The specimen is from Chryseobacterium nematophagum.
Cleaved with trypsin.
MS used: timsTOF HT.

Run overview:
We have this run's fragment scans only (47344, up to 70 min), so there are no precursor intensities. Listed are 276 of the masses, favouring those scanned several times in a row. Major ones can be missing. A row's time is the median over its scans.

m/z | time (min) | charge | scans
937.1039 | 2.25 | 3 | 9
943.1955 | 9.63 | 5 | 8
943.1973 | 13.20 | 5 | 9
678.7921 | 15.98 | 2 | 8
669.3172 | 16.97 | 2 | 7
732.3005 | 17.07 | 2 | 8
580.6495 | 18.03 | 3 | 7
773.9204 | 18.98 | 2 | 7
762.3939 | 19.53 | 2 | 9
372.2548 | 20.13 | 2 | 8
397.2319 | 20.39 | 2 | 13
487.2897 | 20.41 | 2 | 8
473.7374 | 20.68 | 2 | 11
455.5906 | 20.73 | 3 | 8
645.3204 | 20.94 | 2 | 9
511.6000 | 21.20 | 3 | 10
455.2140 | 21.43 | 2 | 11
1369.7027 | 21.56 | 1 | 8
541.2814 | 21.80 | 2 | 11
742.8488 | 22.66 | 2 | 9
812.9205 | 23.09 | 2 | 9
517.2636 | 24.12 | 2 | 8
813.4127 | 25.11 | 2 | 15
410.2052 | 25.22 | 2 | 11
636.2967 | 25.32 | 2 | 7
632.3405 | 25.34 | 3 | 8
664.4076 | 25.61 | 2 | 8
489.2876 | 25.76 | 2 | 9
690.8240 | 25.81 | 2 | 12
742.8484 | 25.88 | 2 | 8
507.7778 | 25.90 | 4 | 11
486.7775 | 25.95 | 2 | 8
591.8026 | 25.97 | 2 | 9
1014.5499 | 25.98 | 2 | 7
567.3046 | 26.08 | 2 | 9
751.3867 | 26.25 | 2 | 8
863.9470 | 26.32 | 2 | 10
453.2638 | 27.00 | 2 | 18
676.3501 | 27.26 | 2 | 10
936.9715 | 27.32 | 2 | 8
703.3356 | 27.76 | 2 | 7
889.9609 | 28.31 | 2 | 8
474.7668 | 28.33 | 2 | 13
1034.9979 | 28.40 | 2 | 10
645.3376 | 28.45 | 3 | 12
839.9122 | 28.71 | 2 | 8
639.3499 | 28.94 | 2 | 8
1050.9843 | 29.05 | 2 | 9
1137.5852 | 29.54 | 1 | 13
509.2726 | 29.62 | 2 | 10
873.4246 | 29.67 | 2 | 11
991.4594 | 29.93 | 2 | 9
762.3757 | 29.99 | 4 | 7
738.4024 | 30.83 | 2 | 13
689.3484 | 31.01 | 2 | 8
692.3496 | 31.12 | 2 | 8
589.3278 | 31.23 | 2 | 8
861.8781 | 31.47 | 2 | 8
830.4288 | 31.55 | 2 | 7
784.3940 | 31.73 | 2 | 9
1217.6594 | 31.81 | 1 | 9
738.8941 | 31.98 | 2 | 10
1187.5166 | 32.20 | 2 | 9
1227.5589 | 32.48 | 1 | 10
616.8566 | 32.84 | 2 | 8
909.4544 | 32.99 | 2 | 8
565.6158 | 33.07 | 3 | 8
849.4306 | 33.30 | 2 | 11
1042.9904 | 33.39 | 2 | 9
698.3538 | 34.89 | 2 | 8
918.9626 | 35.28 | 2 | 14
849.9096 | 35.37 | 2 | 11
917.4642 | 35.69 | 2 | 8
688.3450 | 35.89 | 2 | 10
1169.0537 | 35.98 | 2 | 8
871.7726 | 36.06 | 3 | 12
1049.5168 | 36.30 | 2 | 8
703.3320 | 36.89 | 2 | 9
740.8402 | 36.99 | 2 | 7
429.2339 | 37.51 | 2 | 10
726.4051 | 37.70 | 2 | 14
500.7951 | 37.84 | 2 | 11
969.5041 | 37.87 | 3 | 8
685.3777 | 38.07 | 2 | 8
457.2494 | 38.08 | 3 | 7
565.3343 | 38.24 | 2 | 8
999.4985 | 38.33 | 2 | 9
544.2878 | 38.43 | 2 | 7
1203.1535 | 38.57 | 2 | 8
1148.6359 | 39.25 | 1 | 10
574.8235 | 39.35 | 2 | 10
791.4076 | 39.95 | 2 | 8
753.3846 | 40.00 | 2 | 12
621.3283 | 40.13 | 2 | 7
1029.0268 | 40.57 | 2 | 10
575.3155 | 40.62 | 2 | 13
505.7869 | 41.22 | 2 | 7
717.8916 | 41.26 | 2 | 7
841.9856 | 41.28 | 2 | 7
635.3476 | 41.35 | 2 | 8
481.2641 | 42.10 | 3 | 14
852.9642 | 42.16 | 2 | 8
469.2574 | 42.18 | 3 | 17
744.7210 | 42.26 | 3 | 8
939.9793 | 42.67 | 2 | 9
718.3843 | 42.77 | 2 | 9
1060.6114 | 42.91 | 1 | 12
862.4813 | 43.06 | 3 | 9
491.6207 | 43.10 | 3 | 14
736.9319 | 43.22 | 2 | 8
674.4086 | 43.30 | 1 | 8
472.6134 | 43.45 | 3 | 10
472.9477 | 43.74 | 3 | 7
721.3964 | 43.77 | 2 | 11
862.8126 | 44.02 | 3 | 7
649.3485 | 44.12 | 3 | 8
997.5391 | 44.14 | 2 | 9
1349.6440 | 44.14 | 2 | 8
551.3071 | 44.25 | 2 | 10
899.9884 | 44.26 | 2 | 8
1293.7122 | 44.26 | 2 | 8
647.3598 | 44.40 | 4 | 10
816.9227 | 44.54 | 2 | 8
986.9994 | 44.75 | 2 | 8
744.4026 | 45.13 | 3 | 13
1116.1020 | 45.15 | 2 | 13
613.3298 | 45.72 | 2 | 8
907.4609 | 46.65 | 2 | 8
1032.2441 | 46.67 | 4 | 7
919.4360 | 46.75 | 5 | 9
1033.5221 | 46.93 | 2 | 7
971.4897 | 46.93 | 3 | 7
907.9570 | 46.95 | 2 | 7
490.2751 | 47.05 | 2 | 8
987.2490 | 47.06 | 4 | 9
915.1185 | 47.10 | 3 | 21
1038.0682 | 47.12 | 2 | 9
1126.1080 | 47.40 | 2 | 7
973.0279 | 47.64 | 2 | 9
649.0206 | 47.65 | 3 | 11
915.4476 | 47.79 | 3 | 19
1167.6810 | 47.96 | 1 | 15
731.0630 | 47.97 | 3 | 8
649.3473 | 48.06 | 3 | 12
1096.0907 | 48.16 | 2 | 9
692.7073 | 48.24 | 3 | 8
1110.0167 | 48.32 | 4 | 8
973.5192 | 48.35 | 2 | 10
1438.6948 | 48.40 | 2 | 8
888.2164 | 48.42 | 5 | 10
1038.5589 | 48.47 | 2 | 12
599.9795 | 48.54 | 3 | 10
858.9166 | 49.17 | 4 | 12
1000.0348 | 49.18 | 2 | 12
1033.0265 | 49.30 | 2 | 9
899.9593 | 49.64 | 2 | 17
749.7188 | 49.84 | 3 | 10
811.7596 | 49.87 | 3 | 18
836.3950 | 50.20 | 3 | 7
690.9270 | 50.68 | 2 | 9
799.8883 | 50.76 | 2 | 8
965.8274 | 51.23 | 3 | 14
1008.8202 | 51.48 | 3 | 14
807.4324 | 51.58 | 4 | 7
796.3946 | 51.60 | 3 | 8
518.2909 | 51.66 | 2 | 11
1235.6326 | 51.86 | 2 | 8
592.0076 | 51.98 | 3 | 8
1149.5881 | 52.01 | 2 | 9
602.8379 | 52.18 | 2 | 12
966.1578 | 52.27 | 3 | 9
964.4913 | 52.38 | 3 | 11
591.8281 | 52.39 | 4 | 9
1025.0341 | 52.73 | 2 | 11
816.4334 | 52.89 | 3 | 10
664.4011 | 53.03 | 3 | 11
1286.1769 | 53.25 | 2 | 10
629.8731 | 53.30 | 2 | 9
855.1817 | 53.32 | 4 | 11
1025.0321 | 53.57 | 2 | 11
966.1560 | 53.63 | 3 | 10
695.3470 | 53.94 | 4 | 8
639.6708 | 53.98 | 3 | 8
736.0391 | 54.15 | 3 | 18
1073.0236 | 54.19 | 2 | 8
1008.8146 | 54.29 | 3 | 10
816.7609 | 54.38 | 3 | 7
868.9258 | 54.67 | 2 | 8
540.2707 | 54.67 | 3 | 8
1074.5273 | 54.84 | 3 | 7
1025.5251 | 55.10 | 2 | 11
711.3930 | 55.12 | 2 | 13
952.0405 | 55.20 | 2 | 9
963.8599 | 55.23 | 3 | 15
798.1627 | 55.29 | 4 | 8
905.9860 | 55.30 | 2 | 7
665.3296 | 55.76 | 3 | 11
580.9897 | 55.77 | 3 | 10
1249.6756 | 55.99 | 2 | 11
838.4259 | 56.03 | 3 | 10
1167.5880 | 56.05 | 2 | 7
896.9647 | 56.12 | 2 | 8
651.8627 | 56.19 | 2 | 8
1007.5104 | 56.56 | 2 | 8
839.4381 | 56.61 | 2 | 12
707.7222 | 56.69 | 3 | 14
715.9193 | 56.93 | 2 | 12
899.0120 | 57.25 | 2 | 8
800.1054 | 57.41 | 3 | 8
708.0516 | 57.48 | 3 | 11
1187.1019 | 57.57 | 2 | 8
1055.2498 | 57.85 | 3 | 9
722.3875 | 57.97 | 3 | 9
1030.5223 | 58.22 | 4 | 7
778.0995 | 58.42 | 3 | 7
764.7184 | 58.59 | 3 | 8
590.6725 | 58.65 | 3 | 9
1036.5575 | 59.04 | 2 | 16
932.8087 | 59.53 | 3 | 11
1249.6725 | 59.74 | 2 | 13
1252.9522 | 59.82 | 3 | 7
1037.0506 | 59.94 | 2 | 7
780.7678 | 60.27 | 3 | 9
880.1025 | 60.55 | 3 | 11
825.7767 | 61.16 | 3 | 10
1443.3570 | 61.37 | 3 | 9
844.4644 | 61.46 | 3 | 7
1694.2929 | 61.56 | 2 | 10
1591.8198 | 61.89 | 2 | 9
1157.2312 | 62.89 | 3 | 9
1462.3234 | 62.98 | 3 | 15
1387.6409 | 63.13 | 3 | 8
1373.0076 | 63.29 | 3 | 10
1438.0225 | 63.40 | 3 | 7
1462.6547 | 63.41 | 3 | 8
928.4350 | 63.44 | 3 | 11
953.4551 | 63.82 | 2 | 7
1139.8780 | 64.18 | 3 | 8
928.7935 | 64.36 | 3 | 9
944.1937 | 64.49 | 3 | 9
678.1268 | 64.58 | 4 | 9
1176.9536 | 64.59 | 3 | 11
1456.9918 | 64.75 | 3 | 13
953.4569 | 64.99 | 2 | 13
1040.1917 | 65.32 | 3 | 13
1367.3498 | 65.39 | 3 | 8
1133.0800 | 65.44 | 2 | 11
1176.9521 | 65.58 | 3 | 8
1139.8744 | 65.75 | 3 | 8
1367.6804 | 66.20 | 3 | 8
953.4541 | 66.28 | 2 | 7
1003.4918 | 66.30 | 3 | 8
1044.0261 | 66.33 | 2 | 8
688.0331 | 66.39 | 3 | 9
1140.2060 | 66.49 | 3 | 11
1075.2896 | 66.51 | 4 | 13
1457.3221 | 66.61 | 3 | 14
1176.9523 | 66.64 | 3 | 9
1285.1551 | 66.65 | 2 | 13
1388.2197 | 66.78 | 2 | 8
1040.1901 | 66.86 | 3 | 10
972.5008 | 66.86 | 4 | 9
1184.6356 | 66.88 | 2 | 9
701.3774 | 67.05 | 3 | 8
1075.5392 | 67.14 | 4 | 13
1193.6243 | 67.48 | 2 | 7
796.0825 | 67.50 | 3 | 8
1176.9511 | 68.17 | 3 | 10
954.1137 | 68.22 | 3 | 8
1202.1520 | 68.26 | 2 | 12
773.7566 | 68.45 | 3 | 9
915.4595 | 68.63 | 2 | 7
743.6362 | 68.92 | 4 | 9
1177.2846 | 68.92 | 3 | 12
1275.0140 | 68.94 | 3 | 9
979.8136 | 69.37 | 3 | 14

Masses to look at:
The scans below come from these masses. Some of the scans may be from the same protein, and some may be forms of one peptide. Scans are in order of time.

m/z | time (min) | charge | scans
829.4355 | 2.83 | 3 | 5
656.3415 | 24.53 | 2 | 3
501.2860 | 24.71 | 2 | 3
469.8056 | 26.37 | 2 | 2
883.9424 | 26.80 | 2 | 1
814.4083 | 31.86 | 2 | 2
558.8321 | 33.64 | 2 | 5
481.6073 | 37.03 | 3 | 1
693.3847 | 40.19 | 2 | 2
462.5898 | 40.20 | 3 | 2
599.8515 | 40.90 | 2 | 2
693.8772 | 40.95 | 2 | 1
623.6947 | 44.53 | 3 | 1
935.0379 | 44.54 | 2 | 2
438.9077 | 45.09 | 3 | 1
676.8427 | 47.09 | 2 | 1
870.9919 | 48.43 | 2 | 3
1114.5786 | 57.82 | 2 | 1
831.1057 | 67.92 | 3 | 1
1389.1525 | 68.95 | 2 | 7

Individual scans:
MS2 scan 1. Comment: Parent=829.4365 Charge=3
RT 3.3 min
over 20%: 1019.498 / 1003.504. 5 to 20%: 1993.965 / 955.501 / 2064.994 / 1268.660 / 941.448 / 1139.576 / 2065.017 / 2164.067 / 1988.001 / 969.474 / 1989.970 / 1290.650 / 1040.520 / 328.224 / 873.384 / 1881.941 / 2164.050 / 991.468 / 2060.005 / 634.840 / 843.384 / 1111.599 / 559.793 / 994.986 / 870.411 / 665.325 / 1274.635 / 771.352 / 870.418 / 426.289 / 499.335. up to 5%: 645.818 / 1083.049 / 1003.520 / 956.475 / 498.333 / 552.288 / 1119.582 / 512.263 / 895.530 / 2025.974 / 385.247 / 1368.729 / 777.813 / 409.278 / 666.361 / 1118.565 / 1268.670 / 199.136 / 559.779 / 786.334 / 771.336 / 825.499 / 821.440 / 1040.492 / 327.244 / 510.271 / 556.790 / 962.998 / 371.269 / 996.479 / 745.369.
Fragment ions: nothing assigned
Top candidate: not identified
Seems to contain ions of: TLIVAPQTAGC(cam)VGVVPM(ox)QC(cam)LQVK (3+), giving b3 328.224, b9 895.530, y8 1019.498, y9 1118.565, b13 1268.670

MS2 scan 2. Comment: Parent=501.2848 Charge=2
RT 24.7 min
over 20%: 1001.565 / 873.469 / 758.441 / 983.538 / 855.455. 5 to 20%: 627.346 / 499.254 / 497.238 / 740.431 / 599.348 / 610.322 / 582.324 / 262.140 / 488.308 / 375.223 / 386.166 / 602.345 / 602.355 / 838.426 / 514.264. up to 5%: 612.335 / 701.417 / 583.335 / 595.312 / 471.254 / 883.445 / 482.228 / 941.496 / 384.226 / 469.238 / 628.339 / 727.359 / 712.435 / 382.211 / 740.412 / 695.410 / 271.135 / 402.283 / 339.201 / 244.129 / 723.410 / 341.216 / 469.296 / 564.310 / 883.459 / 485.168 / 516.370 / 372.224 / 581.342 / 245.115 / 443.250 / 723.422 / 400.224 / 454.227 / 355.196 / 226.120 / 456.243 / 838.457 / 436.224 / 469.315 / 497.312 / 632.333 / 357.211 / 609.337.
Fragment ions: [(226.120, "b2-H2O"), (244.129, "b2"), (245.115, "y2-NH3"), (262.140, "y2"), (341.216, "internal NLL"), (357.211, "y3-H2O"), (372.224, "a4"), (375.223, "y3"), (382.211, "b4-H2O"), (384.226, "internal GVNL"), (386.166, "internal DGVN"), (400.224, "b4"), (456.243, "internal NLLD"), (488.308, "y4"), (497.238, "b5-NH3"), (514.264, "b5"), (599.348, "a6"), (602.355, "y5"), (609.337, "b6-H2O"), (610.322, "b6-NH3"), (627.346, "b6"), (701.417, "y6"), (712.435, "a7"), (723.410, "b7-NH3"), (740.431, "b7"), (758.441, "y7"), (838.426, "b8-NH3"), (855.455, "b8"), (873.469, "y8"), (1001.565, "parent")]
Top candidate: KDGVNLLDK (99%)

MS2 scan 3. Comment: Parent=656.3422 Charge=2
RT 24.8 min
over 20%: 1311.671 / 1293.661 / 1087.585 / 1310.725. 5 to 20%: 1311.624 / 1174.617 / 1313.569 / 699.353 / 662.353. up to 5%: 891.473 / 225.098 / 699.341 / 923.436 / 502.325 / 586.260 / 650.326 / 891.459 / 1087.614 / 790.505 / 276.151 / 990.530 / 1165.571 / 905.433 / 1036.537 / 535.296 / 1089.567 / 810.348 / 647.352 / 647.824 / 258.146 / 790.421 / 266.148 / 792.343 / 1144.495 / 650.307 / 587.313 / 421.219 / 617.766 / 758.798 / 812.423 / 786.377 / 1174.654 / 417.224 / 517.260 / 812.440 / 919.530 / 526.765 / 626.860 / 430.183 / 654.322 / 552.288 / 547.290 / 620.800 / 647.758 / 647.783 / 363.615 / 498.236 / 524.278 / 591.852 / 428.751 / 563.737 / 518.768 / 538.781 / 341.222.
Fragment ions: [(225.098, "b2"), (258.146, "y2-H2O"), (276.151, "y2"), (421.219, "b4"), (502.325, "y4"), (518.768, "b9 2+"), (535.296, "y9-H2O 2+"), (647.824, "parent-NH3 2+"), (650.326, "b6"), (662.353, "y5"), (699.353, "internal PVTQC(cam)L"), (790.421, "y6"), (792.343, "b7-H2O"), (810.348, "b7"), (891.459, "y7"), (905.433, "b8-H2O"), (923.436, "b8"), (990.530, "y8"), (1036.537, "b9"), (1087.585, "y9"), (1165.571, "b10"), (1174.617, "y10"), (1311.671, "parent")]
Top candidate: HSPVTQC(cam)LIEK (99%)

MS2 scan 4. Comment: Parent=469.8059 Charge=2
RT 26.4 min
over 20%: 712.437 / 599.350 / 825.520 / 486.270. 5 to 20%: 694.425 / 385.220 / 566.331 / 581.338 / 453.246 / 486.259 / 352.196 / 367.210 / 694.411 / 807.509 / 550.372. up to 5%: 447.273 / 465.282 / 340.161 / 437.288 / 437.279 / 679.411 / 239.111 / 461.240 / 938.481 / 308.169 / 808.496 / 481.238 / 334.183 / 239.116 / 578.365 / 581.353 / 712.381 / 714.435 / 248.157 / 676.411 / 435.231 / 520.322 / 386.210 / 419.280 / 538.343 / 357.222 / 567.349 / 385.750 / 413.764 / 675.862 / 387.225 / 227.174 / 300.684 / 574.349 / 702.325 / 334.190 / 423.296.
Fragment ions: [(227.174, "b2"), (239.116, "internal TH"), (248.157, "y2"), (334.190, "internal ITH-H2O"), (340.161, "internal THT"), (352.196, "internal ITH"), (367.210, "y3-H2O"), (385.220, "y3"), (453.246, "internal ITHT"), (465.282, "internal IITH"), (486.270, "y4"), (581.338, "y5-H2O"), (599.350, "y5"), (694.425, "y6-H2O"), (712.437, "y6"), (807.509, "y7-H2O"), (808.496, "y7-NH3"), (825.520, "y7")]
Top candidate: ILIITHTK (99%)

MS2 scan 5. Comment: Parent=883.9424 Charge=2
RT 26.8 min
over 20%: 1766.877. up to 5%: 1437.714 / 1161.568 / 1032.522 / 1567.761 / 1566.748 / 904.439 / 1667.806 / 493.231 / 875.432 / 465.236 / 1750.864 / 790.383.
Fragment ions: [(465.236, "a4"), (493.231, "b4"), (790.383, "y6"), (875.432, "parent-NH3 2+"), (904.439, "y7"), (1032.522, "y8"), (1161.568, "y9"), (1437.714, "y11"), (1566.748, "y12"), (1567.761, "y12 M+1"), (1667.806, "y13"), (1766.877, "parent")]
Top candidate: VTEYIEKNNC(cam)EVIR (99%)

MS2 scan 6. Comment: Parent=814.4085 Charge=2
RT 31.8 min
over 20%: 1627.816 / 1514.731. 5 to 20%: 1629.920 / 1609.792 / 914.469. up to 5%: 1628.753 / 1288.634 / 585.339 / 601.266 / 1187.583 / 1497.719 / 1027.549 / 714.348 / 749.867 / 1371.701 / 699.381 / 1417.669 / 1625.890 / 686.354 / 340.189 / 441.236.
Fragment ions: [(340.189, "b3"), (441.236, "b4"), (585.339, "y5"), (601.266, "b5"), (686.354, "a6"), (699.381, "y6"), (714.348, "b6"), (914.469, "y8"), (1027.549, "y9"), (1187.583, "y10"), (1288.634, "y11"), (1417.669, "y12"), (1497.719, "y13-NH3"), (1514.731, "y13"), (1627.816, "parent")]
Top candidate: IPETC(cam)ITNNPEIAR (99%)

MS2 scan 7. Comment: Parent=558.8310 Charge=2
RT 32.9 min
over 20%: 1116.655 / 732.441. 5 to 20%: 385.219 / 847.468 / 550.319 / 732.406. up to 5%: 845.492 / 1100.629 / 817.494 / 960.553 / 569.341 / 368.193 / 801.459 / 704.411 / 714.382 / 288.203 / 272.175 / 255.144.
Fragment ions: [(288.203, "y2")]
Top candidate: AIRSLETGIR at M+1 (55%) / other (45%)

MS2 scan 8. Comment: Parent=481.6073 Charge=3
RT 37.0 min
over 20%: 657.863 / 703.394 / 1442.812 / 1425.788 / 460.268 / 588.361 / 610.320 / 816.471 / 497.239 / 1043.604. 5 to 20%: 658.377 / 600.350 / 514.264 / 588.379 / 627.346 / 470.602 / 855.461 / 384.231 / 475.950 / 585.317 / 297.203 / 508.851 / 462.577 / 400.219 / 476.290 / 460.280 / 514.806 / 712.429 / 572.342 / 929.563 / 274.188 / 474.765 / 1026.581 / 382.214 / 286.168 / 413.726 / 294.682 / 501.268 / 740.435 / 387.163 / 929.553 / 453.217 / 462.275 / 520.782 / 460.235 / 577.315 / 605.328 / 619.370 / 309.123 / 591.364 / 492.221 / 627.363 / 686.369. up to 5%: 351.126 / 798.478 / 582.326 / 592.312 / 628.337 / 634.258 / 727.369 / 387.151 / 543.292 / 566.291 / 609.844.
Relative to scan 2, the neutral mass is about 441.25 Da heavier. The peaks in common include scan 2's b4, b5, b6, b7 and b8. Moved by the same mass: that scan's y2 to 703.394 (y5 here), y3 to 816.471 (y6 here), y4 to 929.553 (y7 here), y5 to 1043.604 (y8 here).
Fragment ions: [(274.188, "y2"), (286.168, "y4-NH3 2+"), (294.682, "y4 2+"), (382.214, "b4-H2O"), (400.219, "b4"), (460.268, "y3"), (497.239, "b5-NH3"), (514.264, "b5"), (543.292, "internal LDKW"), (585.317, "b10 2+"), (588.361, "y4"), (600.350, "y10 2+"), (610.320, "b6-NH3"), (627.346, "b6"), (657.863, "y11 2+"), (686.369, "y5-NH3"), (703.394, "y5"), (740.435, "b7"), (798.478, "y6-H2O"), (816.471, "y6"), (855.461, "b8"), (929.553, "y7"), (1026.581, "y8-NH3"), (1043.604, "y8"), (1442.812, "parent")]
Top candidate: KDGVNLLDKWVR (99%)

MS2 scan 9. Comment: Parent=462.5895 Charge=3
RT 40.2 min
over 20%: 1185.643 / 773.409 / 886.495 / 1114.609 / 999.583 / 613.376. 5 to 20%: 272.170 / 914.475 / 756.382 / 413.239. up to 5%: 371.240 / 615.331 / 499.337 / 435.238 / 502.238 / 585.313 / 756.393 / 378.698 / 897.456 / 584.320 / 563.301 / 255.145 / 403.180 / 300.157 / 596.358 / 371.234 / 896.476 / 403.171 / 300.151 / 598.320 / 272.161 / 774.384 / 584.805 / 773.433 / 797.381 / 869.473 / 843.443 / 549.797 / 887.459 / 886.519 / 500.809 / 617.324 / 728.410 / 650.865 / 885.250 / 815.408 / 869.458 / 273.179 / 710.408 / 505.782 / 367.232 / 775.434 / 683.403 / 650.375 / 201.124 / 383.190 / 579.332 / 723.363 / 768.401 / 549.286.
Fragment ions: [(201.124, "b2"), (255.145, "y2-NH3"), (272.161, "b3"), (272.170, "y2"), (300.157, "internal IAD"), (371.240, "y3"), (378.698, "y6-NH3 2+"), (403.180, "internal C(cam)NK"), (413.239, "internal IADI"), (435.238, "y7-NH3 2+"), (499.337, "y4"), (502.238, "internal DILC(cam)"), (549.286, "b10-NH3 2+"), (584.320, "y10-H2O 2+"), (596.358, "y5-NH3"), (613.376, "y5"), (756.382, "y6-NH3"), (773.409, "y6"), (869.473, "y7-NH3"), (886.495, "y7"), (999.583, "y8"), (1185.643, "y10")]
Top candidate: SIADILC(cam)NKVPR (99%)

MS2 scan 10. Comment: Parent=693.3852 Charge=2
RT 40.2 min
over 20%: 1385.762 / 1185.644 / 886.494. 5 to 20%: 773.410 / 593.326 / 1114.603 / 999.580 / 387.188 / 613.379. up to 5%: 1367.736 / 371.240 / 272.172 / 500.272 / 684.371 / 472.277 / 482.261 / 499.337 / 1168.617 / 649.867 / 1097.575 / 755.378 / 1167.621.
The same neutral mass as scan 9, at another charge and at about the same time. Recurring here: that scan's y2, y3, y4, y5, y6, y7, y8 and y10.
Fragment ions: [(272.172, "y2"), (371.240, "y3"), (387.188, "b4"), (472.277, "a5"), (482.261, "b5-H2O"), (499.337, "y4"), (500.272, "b5"), (593.326, "y10 2+"), (613.379, "y5"), (649.867, "y11 2+"), (684.371, "parent-H2O 2+"), (755.378, "b7-H2O"), (773.410, "y6"), (886.494, "y7"), (999.580, "y8"), (1097.575, "b10-NH3"), (1114.603, "b10"), (1167.621, "y10-H2O"), (1168.617, "y10-NH3"), (1185.644, "y10"), (1385.762, "parent")]
Top candidate: SIADILC(cam)NKVPR (99%)

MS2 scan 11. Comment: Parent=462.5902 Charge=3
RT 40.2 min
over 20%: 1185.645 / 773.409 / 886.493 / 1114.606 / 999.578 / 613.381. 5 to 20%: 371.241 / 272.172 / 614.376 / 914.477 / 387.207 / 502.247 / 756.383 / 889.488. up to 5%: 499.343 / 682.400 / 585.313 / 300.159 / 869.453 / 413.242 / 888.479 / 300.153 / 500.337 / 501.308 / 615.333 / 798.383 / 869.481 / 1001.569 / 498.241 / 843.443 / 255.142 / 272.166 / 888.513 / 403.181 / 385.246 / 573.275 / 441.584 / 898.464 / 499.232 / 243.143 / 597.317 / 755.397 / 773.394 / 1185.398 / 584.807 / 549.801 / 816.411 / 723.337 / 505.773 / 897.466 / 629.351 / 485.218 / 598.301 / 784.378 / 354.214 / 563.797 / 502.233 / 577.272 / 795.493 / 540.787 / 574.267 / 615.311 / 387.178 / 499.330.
The same precursor as scan 9 and at about the same time. Shared peaks include scan 9's y2, y3, y5, y6, y7, y8 and y10.
Fragment ions: [(272.172, "y2"), (300.153, "internal IAD"), (354.214, "y3-NH3"), (371.241, "y3"), (387.207, "y6 2+"), (413.242, "internal IADI"), (502.233, "internal DILC(cam)"), (502.247, "internal C(cam)NKV"), (584.807, "y10-NH3 2+"), (597.317, "b11-H2O 2+"), (613.381, "y5"), (756.383, "y6-NH3"), (773.394, "b7"), (773.409, "y6"), (886.493, "y7"), (999.578, "y8"), (1114.606, "b10"), (1185.645, "y10")]
Top candidate: SIADILC(cam)NKVPR (99%)

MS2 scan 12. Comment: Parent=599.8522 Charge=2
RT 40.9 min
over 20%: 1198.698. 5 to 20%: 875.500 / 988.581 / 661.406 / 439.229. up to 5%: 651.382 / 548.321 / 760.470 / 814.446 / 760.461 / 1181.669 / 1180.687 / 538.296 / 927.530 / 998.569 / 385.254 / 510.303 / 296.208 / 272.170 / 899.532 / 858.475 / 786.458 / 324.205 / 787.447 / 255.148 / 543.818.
Fragment ions: nothing assigned
Top candidate: no reliable match

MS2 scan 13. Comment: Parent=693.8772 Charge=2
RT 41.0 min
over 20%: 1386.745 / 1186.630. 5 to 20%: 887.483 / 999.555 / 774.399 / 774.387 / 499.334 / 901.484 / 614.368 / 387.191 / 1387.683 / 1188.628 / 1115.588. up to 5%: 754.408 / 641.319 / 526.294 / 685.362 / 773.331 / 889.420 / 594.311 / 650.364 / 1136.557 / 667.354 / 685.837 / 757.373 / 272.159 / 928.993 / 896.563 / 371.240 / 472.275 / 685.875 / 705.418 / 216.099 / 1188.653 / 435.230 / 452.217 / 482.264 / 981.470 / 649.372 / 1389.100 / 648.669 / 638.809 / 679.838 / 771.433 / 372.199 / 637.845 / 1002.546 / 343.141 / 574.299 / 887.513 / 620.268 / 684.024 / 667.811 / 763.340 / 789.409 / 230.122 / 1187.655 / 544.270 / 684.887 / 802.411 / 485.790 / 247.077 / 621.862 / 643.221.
Relative to scan 10, the neutral mass is about 0.98 Da heavier. Recurring here: scan 10's b4, y3 and y4. Shifted by that mass: scan 10's b10 to 1115.588, y5 to 614.368, y6 to 774.387, y7 to 887.483, y10 to 1186.630.
Fragment ions: [(272.159, "b3"), (371.240, "y3"), (387.191, "b4"), (482.264, "b5-H2O"), (499.334, "y4"), (614.368, "y5"), (650.364, "y11 2+"), (685.362, "parent-NH3 2+"), (757.373, "y6-NH3"), (774.387, "y6"), (887.483, "y7"), (1115.588, "b10"), (1186.630, "y10"), (1386.745, "parent")]
Top candidate: SIADILC(cam)N(deam)KVPR (98%)

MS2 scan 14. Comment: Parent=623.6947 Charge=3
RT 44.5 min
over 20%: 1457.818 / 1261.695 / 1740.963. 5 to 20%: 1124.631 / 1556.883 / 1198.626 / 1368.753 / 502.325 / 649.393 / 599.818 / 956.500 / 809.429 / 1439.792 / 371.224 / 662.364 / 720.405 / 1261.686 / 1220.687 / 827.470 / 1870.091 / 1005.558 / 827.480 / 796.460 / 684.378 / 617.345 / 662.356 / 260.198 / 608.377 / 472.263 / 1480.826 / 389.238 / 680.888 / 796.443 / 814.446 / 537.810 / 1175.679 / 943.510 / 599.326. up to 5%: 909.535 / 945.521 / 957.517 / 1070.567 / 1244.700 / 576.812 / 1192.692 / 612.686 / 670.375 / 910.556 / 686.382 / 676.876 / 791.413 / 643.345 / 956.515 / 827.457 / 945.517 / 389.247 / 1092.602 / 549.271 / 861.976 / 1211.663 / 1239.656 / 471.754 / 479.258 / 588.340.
Fragment ions: [(260.198, "y2"), (371.224, "y3-H2O"), (389.238, "y3"), (471.754, "b9-H2O 2+"), (502.325, "y4"), (608.377, "b6"), (617.345, "internal PVPVHS"), (649.393, "y5"), (662.364, "internal PVHSQL"), (680.888, "y11 2+"), (684.378, "b12 2+"), (720.405, "y12-H2O 2+"), (796.443, "b14-H2O 2+"), (796.460, "y6"), (814.446, "b8-H2O"), (827.470, "y14 2+"), (861.976, "b15 2+"), (909.535, "y7"), (943.510, "b9-NH3"), (1124.631, "y9"), (1220.687, "b11"), (1261.695, "y10"), (1439.792, "y12-H2O"), (1457.818, "y12"), (1480.826, "b13"), (1556.883, "y13"), (1740.963, "y15")]
Top candidate: KSPVPVHSQLFFIEIK (99%)

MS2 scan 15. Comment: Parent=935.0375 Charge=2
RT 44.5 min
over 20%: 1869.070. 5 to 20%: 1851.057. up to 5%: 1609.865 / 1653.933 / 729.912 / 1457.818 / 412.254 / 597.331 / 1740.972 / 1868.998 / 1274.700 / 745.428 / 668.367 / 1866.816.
Fragment ions: [(412.254, "b4"), (745.428, "b7"), (1457.818, "y12"), (1609.865, "b14"), (1653.933, "y14"), (1740.972, "y15"), (1869.070, "parent")]
Top candidate: KSPVPVHSQLFFIEIK (90%)

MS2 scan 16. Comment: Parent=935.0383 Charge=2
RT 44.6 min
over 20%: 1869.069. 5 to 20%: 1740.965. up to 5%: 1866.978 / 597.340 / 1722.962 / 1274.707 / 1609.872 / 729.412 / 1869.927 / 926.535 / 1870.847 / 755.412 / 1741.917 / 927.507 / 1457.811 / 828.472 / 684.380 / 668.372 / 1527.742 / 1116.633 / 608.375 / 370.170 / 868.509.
The same neutral mass as scan 14, in a different charge state and at about the same time. The peaks in common include scan 14's b6, b12 2+, y12 and y15.
Fragment ions: [(608.375, "b6"), (684.380, "b12 2+"), (729.412, "y12 2+"), (1457.811, "y12"), (1609.872, "b14"), (1722.962, "b15"), (1740.965, "y15"), (1869.069, "parent")]
Top candidate: KSPVPVHSQLFFIEIK (90%)

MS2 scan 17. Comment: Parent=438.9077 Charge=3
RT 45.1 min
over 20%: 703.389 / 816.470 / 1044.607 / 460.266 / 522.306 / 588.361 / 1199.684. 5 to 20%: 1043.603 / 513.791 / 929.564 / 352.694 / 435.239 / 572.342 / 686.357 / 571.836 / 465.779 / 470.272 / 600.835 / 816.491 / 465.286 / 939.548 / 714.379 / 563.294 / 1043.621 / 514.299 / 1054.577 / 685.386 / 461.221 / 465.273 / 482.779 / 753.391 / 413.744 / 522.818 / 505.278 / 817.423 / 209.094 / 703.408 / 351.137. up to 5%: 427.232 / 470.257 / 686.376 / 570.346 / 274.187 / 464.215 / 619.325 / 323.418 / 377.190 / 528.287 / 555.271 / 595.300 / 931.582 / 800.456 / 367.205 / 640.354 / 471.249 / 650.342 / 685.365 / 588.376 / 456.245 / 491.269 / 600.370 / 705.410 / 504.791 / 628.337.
Compared with scan 8, the neutral mass is about 128.10 Da lighter. Shared peaks include that scan's y2, y3, y4, y5, y6, y7 and y8.
Fragment ions: [(274.187, "y2"), (456.245, "internal NLLD"), (460.266, "y3"), (465.286, "y7 2+"), (513.791, "y8-NH3 2+"), (522.306, "y8 2+"), (571.836, "y9 2+"), (572.342, "y9 2+ M+1"), (588.361, "y4"), (595.300, "b6-NH3"), (685.386, "y5-H2O"), (686.357, "y5-NH3"), (703.389, "y5"), (816.470, "y6"), (929.564, "y7"), (1043.603, "y8"), (1199.684, "y10")]
Top candidate: DGVNLLDKWVR (99%)

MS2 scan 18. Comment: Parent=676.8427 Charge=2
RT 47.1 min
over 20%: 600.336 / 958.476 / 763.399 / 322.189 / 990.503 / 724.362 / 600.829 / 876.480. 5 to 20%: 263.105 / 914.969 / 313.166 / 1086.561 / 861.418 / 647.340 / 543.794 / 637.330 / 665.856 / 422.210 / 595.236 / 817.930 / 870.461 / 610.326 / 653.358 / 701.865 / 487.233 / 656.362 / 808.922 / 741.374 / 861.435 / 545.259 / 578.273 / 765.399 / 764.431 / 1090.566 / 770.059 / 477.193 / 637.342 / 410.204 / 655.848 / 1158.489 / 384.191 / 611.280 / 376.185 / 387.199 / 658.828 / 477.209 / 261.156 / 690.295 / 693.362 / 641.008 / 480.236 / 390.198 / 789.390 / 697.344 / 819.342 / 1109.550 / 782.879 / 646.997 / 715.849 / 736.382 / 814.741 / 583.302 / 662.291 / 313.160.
Fragment ions: [(261.156, "y2"), (263.105, "b2"), (390.198, "y3"), (477.193, "b4"), (583.302, "y5-NH3"), (600.336, "y5"), (763.399, "y6"), (876.480, "y7"), (1090.566, "y9")]
Top candidate: FDVDLYPLENK (99%)

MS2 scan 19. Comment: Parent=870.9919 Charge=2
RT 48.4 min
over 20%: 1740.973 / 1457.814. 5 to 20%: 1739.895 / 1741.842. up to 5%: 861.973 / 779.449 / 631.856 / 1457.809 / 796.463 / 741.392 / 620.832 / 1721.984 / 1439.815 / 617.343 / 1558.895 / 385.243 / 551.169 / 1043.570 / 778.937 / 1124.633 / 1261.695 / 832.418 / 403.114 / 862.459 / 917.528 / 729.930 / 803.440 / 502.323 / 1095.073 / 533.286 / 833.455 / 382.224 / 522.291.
Compared with scan 14, the neutral mass is about 128.09 Da lighter. Recurring here: scan 14's y4, y6, y9, y10 and y12.
Fragment ions: [(502.323, "y4"), (617.343, "b6"), (741.392, "b13 2+"), (778.937, "y13 2+"), (796.463, "y6"), (861.973, "parent-H2O 2+"), (1124.633, "y9"), (1261.695, "y10"), (1439.815, "y12-H2O"), (1457.814, "y12"), (1740.973, "parent")]
Top candidate: SPVPVHSQLFFIEIK (99%)

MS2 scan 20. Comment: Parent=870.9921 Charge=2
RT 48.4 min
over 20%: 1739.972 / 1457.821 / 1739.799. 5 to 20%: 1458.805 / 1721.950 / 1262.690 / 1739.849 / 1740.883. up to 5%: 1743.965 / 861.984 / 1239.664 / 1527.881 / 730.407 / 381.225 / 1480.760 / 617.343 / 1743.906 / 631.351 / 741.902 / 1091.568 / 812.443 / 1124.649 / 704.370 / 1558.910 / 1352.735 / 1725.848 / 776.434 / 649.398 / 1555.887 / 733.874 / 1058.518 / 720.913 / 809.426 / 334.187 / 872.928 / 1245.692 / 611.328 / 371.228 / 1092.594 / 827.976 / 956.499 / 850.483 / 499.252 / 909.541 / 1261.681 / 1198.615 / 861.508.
Same precursor as scan 19 and at about the same time. Recurring here: scan 19's b6, y9, y10 and y12.
Fragment ions: [(334.187, "internal PVH"), (371.228, "y3-H2O"), (611.328, "b11-H2O 2+"), (617.343, "b6"), (631.351, "y10 2+"), (649.398, "y5"), (704.370, "b7"), (861.984, "parent-H2O 2+"), (909.541, "y7"), (1092.594, "b10"), (1124.649, "y9"), (1239.664, "b11"), (1261.681, "y10"), (1352.735, "b12"), (1457.821, "y12")]
Top candidate: SPVPVHSQLFFIEIK (99%)

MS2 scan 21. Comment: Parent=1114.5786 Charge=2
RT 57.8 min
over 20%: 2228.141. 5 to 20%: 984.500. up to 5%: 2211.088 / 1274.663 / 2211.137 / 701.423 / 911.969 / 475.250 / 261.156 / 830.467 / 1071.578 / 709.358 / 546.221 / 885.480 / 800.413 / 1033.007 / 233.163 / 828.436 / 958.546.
Fragment ions: [(233.163, "a2"), (261.156, "b2"), (475.250, "y4"), (701.423, "y6"), (830.467, "y7"), (958.546, "y8"), (984.500, "y16 2+"), (1033.007, "b17-NH3 2+"), (1274.663, "y11"), (2228.141, "parent")]
Top candidate: FIFWNFVNSDKELIEQAK (90%)

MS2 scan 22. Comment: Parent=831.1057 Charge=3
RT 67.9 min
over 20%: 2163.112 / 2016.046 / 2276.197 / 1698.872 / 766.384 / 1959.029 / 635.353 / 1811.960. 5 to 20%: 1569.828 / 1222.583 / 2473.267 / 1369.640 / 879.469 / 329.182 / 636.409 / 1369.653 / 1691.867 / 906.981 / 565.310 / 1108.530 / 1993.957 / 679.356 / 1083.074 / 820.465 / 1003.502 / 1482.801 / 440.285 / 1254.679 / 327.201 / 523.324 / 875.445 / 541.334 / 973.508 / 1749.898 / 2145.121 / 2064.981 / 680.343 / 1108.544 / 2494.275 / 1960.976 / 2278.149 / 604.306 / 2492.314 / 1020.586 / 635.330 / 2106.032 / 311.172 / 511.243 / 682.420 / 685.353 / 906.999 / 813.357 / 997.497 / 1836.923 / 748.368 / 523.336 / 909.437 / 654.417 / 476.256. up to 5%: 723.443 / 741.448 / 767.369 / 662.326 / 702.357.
Fragment ions: [(311.172, "b3-H2O"), (329.182, "b3"), (476.256, "b4"), (635.353, "y5"), (662.326, "b6-H2O"), (680.343, "b6"), (685.353, "y12 2+"), (820.465, "y7"), (1020.586, "y9"), (1254.679, "y11"), (1482.801, "y13"), (1569.828, "y14"), (1698.872, "y15"), (1811.960, "y16"), (1959.029, "y17"), (2016.046, "y18"), (2145.121, "y19-H2O"), (2163.112, "y19"), (2276.197, "y20")]
Top candidate: NTLFGFLESIDAYSLGKPSIYR (99%)
Probably mixed in: NVLLTLSGPLLFNGGDLSNGFSVR (3+), giving b3 327.201, b4 440.285, b5 541.334, y5 565.310, b6 654.417, y6 679.356, b7 741.448, y7 766.384, y8 879.469, y11 1108.544, y12 1222.583, y13 1369.653, y17 1749.898, y18 1836.923

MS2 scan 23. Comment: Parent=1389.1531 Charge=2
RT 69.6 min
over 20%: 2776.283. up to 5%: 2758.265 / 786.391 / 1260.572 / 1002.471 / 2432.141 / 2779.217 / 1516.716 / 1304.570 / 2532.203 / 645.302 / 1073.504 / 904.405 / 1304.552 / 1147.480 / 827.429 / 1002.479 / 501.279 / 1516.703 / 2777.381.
Fragment ions: nothing assigned
Top candidate: none found
Seems to contain ions of: NMVTGAAQMDGAILVC(cam)AATDGPMPQTR (2+), giving y4 501.279, b7 645.302, y7 786.391, b9 904.405, y9 1002.471, y10 1073.504, b12 1147.480, b13 1260.572, y12 1304.570, y14 1516.716, y24 2432.141

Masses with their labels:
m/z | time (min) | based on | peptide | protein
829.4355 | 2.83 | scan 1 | no label | -
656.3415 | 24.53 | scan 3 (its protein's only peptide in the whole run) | HSPVTQC(cam)LIEK | carB (rests on one peptide)
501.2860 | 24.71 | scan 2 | KDGVNLLDK | MvdD family ATP-grasp ribosomal peptide maturase (A0A3M7L9R2)
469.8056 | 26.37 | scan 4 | ILIITHTK | MvdD family ATP-grasp ribosomal peptide maturase (A0A3M7L9R2)
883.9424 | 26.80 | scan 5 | VTEYIEKNNC(cam)EVIR | MvdD family ATP-grasp ribosomal peptide maturase (A0A3M7L9R2)
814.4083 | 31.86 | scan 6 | IPETC(cam)ITNNPEIAR | MvdD family ATP-grasp ribosomal peptide maturase (A0A3M7L9R2)
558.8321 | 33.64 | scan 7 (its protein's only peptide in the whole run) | AIRSLETGIR at M+1 (uncertain) | carB, if the peptide is right (rests on one peptide)
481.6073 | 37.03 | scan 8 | KDGVNLLDKWVR | MvdD family ATP-grasp ribosomal peptide maturase (A0A3M7L9R2)
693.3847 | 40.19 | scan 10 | SIADILC(cam)NKVPR | MvdD family ATP-grasp ribosomal peptide maturase (A0A3M7L9R2)
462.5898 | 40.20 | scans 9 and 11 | SIADILC(cam)NKVPR | MvdD family ATP-grasp ribosomal peptide maturase (A0A3M7L9R2)
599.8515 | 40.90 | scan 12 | no label | -
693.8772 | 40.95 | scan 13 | SIADILC(cam)N(deam)KVPR | MvdD family ATP-grasp ribosomal peptide maturase (A0A3M7L9R2)
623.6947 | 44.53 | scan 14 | KSPVPVHSQLFFIEIK | Pirin family protein (A0A3M7L856)
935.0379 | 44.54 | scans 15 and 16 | KSPVPVHSQLFFIEIK | Pirin family protein (A0A3M7L856)
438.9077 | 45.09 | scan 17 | DGVNLLDKWVR | MvdD family ATP-grasp ribosomal peptide maturase (A0A3M7L9R2)
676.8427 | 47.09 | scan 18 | FDVDLYPLENK | MvdD family ATP-grasp ribosomal peptide maturase (A0A3M7L9R2)
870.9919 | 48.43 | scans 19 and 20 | SPVPVHSQLFFIEIK | Pirin family protein (A0A3M7L856)
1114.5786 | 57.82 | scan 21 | FIFWNFVNSDKELIEQAK | Pirin family protein (A0A3M7L856)
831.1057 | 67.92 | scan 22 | NTLFGFLESIDAYSLGKPSIYR | MvdD family ATP-grasp ribosomal peptide maturase (A0A3M7L9R2)
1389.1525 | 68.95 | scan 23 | no label | -

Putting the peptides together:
- Scans 2, 4, 5, 6, 8, 9, 10, 11, 13, 17, 18 and 22: 9 peptides of MvdD family ATP-grasp ribosomal peptide maturase (D1632_07820, A0A3M7L9R2). These scans cover residues 4-11, 19-43, 102-123, 142-155, 244-255 and 316-327 of its 334 residues.
- Scans 14, 15, 16, 19, 20 and 21: 3 peptides of Pirin family protein (D1632_15305, A0A3M7L856). These scans cover residues 165-180 and 250-267 of its 300 residues.